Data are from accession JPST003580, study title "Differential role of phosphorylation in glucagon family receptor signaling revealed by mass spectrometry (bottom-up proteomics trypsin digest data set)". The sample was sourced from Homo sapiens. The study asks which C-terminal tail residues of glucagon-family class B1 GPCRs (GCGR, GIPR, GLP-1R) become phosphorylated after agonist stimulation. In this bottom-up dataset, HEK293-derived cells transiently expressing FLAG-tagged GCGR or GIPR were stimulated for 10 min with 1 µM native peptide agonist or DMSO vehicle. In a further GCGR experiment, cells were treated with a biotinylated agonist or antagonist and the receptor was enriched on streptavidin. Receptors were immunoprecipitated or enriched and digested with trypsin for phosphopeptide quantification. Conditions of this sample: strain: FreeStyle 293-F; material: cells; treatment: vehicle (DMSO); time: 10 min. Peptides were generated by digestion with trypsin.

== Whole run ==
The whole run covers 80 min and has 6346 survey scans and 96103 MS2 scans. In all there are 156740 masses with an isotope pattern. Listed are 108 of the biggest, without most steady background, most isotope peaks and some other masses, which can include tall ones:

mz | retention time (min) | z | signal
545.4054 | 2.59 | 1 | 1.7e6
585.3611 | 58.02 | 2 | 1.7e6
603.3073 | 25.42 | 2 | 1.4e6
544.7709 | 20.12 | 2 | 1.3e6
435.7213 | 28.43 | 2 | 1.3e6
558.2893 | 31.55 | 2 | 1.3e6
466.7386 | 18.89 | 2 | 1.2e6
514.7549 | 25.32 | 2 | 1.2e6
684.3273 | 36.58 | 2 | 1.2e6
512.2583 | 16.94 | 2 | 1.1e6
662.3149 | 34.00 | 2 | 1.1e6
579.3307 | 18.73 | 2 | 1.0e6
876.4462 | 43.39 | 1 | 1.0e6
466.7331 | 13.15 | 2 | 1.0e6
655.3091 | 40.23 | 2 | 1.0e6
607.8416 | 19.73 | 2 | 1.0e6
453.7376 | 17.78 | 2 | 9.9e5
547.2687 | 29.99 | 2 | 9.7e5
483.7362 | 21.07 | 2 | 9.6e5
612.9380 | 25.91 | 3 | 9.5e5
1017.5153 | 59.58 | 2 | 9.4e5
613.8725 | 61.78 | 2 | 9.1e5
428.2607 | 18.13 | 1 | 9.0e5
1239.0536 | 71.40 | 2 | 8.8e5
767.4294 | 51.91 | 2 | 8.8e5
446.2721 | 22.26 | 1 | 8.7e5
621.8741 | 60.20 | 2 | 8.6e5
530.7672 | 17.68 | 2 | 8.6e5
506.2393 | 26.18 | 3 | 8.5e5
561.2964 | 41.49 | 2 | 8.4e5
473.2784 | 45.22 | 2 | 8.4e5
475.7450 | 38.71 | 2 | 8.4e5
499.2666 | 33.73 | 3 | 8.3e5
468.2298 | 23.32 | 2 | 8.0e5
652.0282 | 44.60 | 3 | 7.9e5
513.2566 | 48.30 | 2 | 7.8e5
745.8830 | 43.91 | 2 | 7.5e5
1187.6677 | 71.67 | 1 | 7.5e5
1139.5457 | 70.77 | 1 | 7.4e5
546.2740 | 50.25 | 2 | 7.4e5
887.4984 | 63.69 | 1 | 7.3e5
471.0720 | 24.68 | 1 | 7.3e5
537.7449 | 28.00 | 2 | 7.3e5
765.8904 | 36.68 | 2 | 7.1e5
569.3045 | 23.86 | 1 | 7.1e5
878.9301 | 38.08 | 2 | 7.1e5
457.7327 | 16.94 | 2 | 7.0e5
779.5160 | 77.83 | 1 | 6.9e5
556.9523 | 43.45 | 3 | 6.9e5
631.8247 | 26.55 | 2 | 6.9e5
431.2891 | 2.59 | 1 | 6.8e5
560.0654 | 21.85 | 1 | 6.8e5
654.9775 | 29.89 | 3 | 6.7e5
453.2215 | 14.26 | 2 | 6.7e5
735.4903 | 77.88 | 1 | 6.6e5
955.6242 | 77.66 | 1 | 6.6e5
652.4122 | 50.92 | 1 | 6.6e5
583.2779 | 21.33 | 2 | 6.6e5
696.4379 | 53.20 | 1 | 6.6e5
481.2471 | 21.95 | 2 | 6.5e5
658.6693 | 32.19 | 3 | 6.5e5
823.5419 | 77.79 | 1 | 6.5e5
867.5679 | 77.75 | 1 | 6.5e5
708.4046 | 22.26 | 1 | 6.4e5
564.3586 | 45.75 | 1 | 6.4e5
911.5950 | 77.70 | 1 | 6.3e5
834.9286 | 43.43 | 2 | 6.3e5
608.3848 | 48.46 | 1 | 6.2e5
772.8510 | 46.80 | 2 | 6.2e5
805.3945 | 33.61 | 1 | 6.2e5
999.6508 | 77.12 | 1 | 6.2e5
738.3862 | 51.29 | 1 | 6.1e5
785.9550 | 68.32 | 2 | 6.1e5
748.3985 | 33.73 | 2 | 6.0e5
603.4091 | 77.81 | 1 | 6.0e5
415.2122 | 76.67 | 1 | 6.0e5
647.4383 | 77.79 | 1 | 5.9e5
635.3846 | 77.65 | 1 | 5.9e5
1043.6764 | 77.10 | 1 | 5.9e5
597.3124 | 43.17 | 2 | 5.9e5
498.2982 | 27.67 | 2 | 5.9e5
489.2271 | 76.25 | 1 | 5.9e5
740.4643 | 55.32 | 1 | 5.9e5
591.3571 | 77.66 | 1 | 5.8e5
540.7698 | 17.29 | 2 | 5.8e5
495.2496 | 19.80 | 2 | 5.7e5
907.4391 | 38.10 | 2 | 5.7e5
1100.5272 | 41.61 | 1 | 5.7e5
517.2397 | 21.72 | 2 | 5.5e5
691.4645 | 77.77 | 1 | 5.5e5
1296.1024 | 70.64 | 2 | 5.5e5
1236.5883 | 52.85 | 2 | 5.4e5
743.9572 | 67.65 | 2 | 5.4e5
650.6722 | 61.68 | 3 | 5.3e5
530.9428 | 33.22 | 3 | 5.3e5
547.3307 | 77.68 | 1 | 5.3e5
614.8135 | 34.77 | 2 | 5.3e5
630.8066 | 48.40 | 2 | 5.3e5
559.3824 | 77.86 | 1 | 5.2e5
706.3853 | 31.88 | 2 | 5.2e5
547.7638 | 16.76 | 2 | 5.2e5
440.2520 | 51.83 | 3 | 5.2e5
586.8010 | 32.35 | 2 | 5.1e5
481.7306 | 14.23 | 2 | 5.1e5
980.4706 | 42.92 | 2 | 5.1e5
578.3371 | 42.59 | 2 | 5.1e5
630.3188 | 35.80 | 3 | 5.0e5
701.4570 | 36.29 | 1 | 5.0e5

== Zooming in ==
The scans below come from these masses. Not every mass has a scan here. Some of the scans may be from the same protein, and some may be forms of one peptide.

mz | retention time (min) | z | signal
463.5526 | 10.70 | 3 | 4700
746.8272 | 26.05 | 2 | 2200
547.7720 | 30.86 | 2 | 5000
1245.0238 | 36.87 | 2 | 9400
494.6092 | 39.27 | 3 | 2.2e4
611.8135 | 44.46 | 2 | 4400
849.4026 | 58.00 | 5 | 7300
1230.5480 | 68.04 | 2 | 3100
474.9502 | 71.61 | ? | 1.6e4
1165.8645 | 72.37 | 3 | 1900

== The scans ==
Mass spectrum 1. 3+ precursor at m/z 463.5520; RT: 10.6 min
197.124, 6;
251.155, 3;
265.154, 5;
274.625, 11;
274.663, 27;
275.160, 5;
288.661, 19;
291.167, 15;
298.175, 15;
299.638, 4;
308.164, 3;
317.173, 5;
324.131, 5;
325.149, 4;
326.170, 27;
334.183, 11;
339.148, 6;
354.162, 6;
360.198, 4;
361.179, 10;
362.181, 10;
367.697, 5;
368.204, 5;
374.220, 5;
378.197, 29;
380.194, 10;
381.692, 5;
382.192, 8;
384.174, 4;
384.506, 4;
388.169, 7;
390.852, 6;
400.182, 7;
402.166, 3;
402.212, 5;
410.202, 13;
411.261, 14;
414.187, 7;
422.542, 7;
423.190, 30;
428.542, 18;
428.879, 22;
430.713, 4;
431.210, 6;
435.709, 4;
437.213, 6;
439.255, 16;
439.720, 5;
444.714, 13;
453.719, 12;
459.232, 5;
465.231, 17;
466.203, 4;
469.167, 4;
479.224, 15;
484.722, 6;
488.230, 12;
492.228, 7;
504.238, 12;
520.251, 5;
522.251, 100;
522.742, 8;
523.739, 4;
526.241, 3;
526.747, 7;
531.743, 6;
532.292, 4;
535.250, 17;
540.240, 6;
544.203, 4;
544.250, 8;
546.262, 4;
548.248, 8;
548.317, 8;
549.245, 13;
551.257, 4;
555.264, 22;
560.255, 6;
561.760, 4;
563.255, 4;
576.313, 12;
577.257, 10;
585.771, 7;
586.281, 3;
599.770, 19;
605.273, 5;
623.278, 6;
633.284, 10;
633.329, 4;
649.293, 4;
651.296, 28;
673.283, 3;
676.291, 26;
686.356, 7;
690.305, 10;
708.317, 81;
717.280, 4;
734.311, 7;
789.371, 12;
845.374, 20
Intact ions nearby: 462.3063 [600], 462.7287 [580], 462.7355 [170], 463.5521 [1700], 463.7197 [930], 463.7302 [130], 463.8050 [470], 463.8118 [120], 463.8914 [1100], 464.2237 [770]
Rank 1: unknown

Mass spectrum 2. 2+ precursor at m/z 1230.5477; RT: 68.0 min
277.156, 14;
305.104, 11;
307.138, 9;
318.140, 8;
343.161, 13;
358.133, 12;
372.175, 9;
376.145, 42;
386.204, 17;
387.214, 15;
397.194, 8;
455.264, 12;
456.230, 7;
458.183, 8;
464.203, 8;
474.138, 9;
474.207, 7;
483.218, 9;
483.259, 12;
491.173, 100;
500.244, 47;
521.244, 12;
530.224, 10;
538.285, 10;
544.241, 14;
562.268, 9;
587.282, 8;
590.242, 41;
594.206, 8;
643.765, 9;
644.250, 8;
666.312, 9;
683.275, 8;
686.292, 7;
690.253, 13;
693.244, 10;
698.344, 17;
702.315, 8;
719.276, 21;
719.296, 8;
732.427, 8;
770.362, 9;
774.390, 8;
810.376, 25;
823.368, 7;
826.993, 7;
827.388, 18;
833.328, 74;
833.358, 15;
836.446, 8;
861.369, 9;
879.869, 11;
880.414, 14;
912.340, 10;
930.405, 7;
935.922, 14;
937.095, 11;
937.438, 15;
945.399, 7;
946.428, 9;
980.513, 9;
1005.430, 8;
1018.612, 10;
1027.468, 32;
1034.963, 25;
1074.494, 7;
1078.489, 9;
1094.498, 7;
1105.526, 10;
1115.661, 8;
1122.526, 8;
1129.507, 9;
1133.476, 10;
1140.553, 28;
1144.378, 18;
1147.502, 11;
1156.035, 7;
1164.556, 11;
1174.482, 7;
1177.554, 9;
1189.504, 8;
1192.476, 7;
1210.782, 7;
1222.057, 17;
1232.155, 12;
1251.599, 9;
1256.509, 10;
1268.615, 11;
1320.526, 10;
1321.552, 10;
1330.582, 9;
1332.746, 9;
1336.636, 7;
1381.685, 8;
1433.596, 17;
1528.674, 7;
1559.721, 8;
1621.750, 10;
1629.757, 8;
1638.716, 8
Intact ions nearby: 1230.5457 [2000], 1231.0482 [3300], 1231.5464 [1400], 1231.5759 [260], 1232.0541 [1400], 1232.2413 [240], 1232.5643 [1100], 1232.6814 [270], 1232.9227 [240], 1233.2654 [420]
Rank 1: SLGQNPTEAELQDMINEVDADGN - 99%
Protein: Calmodulin-1 (CALM1, P0DP23)
Peak annotations: 305.104 -> y3+ | 376.145 -> y4+ | 491.173 -> y5+ | 590.242 -> y6+ | 719.276 -> y7+ | 833.328 -> y8+ | 946.428 -> y9+ | 1192.476 -> y11+ | 1320.526 -> y12+ | 1433.596 -> y13+ | 386.204 -> b4+ | 500.244 -> b5+ | 698.344 -> b7+ | 827.388 -> b8+ | 1027.468 -> b10+ | 1140.553 -> b11+ | 1268.615 -> b12+ | 358.133 -> y4-H2O+ | 474.138 -> y5-NH3+ | 1174.482 -> y11-H2O+ | 483.218 -> b5-NH3+ | 810.376 -> b8-NH3+ | 880.414 -> b9-H2O+ | 1122.526 -> b11-H2O+ | 1251.599 -> b12-NH3+ | 343.161 -> internal NEV

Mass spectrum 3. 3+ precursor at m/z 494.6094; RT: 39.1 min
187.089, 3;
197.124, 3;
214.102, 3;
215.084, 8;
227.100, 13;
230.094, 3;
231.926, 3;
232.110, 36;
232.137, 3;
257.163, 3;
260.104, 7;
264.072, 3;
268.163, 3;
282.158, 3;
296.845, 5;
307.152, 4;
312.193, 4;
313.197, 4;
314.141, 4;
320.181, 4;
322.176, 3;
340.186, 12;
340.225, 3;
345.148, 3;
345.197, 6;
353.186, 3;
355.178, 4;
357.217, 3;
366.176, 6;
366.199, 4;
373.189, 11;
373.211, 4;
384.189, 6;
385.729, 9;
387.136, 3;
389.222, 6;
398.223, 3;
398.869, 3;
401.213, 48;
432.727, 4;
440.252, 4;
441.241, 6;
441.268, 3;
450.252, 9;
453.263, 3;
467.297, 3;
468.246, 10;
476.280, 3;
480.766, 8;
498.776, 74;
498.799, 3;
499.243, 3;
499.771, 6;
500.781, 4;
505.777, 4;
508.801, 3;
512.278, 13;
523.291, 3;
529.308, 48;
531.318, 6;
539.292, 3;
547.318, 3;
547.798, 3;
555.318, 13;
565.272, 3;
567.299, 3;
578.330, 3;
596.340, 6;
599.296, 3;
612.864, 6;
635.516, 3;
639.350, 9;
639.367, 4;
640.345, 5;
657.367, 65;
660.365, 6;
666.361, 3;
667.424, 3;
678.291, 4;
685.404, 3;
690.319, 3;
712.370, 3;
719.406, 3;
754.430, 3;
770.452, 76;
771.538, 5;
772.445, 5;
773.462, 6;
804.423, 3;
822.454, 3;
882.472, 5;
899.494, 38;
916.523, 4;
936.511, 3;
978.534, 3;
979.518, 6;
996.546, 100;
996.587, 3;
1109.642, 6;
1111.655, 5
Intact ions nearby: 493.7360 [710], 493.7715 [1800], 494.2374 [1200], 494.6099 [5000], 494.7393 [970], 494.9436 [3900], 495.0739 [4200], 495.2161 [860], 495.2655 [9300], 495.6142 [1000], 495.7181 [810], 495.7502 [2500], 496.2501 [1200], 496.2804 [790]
Rank 1: SDVAIVKEGWLHK - 65%
Protein: RAC-alpha serine/threonine-protein kinase (AKT1, P31749), if the peptide is right
Peak annotations: 640.345 -> y5+ | 996.546 -> y8+ | 498.776 -> y8++ | 1109.642 -> y9+ | 555.318 -> y9++ | 357.217 -> b7++ | 899.494 -> b9+ | 450.252 -> b9++ | 440.252 -> y7-H2O++ | 978.534 -> y8-H2O+ | 979.518 -> y8-NH3+ | 468.246 -> b5-H2O+ | 567.299 -> b6-H2O+ | 882.472 -> b9-NH3+ | 441.241 -> b9-H2O++

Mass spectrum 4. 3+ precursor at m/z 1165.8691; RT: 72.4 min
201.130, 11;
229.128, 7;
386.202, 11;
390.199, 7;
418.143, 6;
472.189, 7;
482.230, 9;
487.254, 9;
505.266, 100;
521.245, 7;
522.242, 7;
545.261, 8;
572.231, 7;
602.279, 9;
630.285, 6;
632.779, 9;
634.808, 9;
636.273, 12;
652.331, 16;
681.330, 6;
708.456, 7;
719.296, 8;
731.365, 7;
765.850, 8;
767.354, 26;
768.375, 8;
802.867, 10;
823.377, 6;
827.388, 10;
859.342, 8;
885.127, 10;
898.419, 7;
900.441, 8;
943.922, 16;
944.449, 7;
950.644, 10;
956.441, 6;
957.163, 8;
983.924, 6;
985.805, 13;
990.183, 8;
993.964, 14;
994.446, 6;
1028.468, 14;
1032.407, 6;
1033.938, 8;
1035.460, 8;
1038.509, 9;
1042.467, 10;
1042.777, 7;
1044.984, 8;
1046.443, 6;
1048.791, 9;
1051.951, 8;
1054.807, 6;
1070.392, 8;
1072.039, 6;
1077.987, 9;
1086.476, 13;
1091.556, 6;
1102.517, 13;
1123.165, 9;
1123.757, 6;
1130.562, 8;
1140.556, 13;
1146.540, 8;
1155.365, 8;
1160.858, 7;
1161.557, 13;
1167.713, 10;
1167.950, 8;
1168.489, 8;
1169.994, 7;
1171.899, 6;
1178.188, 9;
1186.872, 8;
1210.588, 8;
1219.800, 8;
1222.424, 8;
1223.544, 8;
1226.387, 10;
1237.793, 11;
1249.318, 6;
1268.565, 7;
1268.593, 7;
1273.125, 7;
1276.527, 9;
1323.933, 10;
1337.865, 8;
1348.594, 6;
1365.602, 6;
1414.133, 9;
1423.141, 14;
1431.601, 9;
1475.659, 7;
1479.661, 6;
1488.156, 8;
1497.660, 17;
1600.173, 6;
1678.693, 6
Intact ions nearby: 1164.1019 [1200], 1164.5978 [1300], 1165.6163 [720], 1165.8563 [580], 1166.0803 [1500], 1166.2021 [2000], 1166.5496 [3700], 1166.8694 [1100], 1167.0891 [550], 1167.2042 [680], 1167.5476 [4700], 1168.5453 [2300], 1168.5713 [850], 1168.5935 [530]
Relative to scan 2, this peptide measures about 1035.50 Da heavier. Shared peaks include scan 2's b4+, b8+, b11+ and b12+.
Rank 1: SLGQNPTEAELQDM[Oxidation]INEVDADGNGTIDFPEFL - 90%
Protein: Calmodulin-1 (CALM1, P0DP23)
Peak annotations: 505.266 -> y4+ | 652.331 -> y5+ | 767.354 -> y6+ | 1038.509 -> y9+ | 386.202 -> b4+ | 827.388 -> b8+ | 898.419 -> b9+ | 1140.556 -> b11+ | 1268.593 -> b12+ | 390.199 -> y3-H2O+ | 487.254 -> y4-H2O+ | 482.230 -> b5-H2O+ | 681.330 -> b7-NH3+ | 1365.602 -> b13-H2O+

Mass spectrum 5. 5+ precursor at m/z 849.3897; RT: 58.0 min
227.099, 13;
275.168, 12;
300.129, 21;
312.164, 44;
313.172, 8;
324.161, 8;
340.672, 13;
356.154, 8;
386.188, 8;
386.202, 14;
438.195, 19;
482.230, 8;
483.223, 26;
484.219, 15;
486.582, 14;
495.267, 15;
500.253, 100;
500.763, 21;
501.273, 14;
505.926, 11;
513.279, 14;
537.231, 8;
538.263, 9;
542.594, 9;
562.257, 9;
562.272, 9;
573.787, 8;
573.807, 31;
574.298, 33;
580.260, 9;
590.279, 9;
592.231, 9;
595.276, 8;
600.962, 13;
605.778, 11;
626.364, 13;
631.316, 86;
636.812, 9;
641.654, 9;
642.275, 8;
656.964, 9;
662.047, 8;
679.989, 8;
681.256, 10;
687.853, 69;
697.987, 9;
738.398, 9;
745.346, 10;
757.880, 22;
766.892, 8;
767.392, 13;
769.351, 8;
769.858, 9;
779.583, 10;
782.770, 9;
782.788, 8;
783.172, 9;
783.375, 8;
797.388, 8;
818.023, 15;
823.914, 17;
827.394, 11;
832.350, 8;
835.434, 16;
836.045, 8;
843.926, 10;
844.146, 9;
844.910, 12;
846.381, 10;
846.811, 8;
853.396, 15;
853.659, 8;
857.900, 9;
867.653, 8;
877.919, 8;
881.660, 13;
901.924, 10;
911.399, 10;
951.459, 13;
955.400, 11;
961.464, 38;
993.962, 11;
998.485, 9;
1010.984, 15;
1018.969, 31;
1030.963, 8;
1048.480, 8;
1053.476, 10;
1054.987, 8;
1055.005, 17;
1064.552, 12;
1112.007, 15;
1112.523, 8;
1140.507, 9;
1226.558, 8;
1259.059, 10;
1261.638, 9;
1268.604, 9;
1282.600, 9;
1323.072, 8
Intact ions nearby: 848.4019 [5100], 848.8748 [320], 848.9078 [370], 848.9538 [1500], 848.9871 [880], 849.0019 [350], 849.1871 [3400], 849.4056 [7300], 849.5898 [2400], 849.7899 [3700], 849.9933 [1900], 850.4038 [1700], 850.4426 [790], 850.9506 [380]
Rank 1: MAEGSQSAPEAGNDM[Oxidation]GNDDAIGGNVSKYIVLPTGYC[Carbamidomethyl]GQPKK - 30%; else DVLPSSGLC[Carbamidomethyl]QEAAAVEKTDSETM[Oxidation]HGPPFQEGKTNYSC[Carbamidomethyl]GK at M+1 - 5%
Another sequence also explains some of the peaks.
Peak annotations under the best match: 783.172 -> y38^5 | 783.375 -> y38^5 isotope

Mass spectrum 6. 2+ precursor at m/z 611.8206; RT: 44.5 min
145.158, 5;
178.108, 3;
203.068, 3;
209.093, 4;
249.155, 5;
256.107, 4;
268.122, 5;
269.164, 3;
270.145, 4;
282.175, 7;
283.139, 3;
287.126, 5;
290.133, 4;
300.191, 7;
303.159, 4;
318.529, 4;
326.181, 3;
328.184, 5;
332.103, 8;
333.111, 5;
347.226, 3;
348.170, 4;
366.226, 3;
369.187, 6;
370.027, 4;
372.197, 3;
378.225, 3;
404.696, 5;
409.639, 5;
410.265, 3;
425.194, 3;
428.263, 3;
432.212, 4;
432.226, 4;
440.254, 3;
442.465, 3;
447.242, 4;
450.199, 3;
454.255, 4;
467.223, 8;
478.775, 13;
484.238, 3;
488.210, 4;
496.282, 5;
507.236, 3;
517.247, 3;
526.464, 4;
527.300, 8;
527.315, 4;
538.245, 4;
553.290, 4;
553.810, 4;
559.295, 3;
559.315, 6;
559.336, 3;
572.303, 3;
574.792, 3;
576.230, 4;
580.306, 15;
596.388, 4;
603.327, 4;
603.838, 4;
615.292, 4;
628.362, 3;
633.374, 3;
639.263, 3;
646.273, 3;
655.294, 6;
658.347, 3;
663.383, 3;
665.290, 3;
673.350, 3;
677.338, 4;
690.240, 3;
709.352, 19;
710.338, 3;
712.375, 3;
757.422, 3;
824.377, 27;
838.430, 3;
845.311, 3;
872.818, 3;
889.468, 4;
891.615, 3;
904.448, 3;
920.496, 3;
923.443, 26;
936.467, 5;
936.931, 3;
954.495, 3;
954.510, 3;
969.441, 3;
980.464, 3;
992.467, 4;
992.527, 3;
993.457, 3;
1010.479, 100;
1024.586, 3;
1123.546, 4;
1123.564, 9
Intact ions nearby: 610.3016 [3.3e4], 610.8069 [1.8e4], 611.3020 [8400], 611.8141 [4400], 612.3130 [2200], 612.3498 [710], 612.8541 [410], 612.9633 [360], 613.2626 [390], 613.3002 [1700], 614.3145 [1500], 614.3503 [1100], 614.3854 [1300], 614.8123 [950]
Rank 1: VISVDELEYR - 99%
Protein: Eukaryotic translation initiation factor 4E transporter (EIF4ENIF1, Q9NRA8)
Peak annotations: 467.223 -> y3+ | 580.306 -> y4+ | 709.352 -> y5+ | 824.377 -> y6+ | 923.443 -> y7+ | 1010.479 -> y8+ | 1123.564 -> y9+ | 300.191 -> b3+ | 450.199 -> y3-NH3+ | 992.467 -> y8-H2O+ | 993.457 -> y8-NH3+ | 496.282 -> b5-H2O+

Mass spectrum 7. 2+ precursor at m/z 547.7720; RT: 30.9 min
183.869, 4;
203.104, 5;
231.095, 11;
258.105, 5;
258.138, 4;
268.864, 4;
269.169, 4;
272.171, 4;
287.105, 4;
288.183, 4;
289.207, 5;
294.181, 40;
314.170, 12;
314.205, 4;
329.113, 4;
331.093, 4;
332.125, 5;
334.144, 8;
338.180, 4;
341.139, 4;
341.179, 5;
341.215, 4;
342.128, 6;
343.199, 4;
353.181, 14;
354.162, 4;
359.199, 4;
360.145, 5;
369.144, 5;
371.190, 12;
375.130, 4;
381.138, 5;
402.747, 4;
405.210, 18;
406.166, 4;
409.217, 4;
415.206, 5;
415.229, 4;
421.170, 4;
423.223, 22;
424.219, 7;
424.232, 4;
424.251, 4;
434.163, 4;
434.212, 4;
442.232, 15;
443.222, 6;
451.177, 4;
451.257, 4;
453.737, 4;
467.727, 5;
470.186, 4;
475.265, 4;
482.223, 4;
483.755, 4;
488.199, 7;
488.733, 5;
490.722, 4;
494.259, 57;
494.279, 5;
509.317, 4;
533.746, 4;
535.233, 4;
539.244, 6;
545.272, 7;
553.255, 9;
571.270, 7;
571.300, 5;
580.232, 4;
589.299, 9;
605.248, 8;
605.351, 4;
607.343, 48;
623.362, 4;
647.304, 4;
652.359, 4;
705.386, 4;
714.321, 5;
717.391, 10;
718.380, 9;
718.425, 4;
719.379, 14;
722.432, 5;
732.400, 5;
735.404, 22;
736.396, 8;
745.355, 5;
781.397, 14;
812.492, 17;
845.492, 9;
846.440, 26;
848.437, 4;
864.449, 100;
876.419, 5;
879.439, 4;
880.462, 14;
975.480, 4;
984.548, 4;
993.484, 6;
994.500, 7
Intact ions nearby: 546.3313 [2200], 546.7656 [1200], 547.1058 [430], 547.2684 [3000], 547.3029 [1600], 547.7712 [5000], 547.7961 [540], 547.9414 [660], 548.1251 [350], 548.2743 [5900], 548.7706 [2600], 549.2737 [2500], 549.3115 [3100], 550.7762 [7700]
Rank 1: TEEQIAEFK - 99%
Protein: Calmodulin-1 (CALM1, P0DP23)
Peak annotations: 294.181 -> y2+ | 423.223 -> y3+ | 494.259 -> y4+ | 607.343 -> y5+ | 735.404 -> y6+ | 864.449 -> y7+ | 993.484 -> y8+ | 231.095 -> b2+ | 360.145 -> b3+ | 488.199 -> b4+ | 405.210 -> y3-H2O+ | 717.391 -> y6-H2O+ | 718.380 -> y6-NH3+ | 359.199 -> y6-H2O++ | 846.440 -> y7-H2O+ | 424.219 -> y7-NH3++ | 975.480 -> y8-H2O+ | 488.733 -> y8-NH3++ | 342.128 -> b3-H2O+ | 470.186 -> b4-H2O+ | 203.104 -> a2+ | 314.170 -> internal IAE | 353.181 -> internal EQI-H2O | 371.190 -> internal EQI | 442.232 -> internal EQIA

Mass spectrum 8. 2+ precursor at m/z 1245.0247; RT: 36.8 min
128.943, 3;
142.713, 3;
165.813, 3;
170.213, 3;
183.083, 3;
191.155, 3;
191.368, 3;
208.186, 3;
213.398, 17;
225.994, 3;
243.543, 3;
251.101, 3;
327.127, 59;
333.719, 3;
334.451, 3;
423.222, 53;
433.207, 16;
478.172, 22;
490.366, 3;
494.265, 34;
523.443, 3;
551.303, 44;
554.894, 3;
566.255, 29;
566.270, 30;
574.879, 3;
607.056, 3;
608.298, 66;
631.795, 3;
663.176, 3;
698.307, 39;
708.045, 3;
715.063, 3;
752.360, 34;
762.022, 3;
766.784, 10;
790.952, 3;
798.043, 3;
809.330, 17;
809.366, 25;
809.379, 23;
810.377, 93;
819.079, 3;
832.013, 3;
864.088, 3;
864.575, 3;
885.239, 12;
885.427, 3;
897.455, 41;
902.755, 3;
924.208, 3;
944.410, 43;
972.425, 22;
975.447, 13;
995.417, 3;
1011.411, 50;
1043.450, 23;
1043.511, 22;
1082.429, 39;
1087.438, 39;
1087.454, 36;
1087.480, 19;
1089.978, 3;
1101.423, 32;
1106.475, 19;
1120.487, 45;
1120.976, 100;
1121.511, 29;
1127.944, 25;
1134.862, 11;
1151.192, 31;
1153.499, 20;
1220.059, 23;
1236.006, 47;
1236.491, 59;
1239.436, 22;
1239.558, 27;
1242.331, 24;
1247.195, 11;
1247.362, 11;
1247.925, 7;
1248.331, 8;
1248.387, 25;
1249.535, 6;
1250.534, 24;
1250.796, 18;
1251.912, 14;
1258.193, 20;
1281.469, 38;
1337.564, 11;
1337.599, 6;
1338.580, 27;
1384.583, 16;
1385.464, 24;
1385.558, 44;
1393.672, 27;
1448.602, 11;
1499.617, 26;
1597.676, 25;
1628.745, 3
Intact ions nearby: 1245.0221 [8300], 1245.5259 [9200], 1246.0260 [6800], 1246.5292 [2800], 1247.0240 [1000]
Rank 1: SYSIDDQSQQSYDYGGSGGPYSK - 99%
Protein: Protein YIPF5 (YIPF5, Q969M3)
Peak annotations: 494.265 -> y4+ | 608.298 -> y6+ | 752.360 -> y8+ | 809.379 -> y9+ | 972.425 -> y10+ | 1087.480 -> y11+ | 1250.534 -> y12+ | 1337.564 -> y13+ | 251.101 -> b2+ | 566.255 -> b5+ | 809.330 -> b7+ | 1448.602 -> y14-NH3+ | 1011.411 -> y19-NH3++ | 433.207 -> b4-H2O+ | 1384.583 -> b12-H2O+ | 1385.558 -> b12-NH3+ | 1499.617 -> b13-H2O+ | 1236.006 -> p-H2O++ | 1236.491 -> p-NH3++

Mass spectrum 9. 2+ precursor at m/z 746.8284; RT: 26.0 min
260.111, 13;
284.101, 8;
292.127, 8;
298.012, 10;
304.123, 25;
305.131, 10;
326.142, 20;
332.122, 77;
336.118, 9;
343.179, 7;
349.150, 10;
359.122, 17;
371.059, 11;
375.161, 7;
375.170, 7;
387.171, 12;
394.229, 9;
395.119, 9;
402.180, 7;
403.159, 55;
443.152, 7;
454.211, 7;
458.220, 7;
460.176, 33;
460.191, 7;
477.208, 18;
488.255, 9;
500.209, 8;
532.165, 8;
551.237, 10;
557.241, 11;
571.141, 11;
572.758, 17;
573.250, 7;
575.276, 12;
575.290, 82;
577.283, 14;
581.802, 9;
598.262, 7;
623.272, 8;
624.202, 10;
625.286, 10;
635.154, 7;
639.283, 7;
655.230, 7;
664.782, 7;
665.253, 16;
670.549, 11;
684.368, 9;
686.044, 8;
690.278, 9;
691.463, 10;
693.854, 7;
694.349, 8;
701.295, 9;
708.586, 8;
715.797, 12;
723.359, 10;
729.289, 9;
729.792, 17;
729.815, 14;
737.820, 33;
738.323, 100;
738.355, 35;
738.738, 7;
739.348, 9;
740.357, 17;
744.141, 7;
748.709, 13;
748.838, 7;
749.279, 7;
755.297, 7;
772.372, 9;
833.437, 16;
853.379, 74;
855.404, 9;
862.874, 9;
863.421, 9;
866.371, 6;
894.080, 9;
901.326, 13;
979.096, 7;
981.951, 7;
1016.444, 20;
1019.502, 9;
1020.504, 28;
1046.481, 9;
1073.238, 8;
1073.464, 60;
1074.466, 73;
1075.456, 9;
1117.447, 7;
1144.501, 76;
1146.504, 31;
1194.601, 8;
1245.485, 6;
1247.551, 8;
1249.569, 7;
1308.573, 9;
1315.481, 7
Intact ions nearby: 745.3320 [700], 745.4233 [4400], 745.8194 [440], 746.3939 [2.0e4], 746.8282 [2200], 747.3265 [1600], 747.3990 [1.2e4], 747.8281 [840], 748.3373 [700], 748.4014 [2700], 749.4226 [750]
Rank 1: [Carbamidomethyl]-QYAGYDYSQQGR - 40%
Protein: Protein YIPF5 (YIPF5, Q969M3), if the peptide is right
Peak annotations: 488.255 -> y4+ | 575.290 -> y5+ | 738.355 -> y6+ | 853.379 -> y7+ | 1016.444 -> y8+ | 1073.464 -> y9+ | 1144.501 -> y10+ | 572.758 -> y10++ | 349.150 -> b2+ | 477.208 -> b4+ | 755.297 -> b6+ | 500.209 -> y8-NH3++ | 332.122 -> b2-NH3+ | 402.180 -> b3-H2O+ | 403.159 -> b3-NH3+ | 901.326 -> b7-NH3+ | 737.820 -> p-H2O++ | 292.127 -> internal YAG | 336.118 -> internal GYD | 1074.466 -> y9+ isotope

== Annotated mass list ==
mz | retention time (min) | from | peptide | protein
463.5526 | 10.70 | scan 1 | unknown | -
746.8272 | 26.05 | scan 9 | [Carbamidomethyl]-QYAGYDYSQQGR (only a guess) | YIPF5, if the peptide is right
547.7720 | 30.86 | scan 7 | TEEQIAEFK | CALM1
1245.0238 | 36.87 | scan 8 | SYSIDDQSQQSYDYGGSGGPYSK | YIPF5
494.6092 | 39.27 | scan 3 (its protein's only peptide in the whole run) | SDVAIVKEGWLHK (uncertain) | AKT1, if the peptide is right (rests on one peptide)
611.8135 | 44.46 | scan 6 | VISVDELEYR | EIF4ENIF1
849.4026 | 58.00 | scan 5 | MAEGSQSAPEAGNDM[Oxidation]GNDDAIGGNVSKYIVLPTGYC[Carbamidomethyl]GQPKK (only a guess) | -
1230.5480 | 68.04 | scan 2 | SLGQNPTEAELQDMINEVDADGN | CALM1
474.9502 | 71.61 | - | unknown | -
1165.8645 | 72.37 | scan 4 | SLGQNPTEAELQDM[Oxidation]INEVDADGNGTIDFPEFL | CALM1

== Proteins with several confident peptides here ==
- Scans 2, 4 and 7: 3 peptides of Calmodulin-1 (CALM1, P0DP23). These scans cover residues 6-14 and 39-70 of its 149 residues.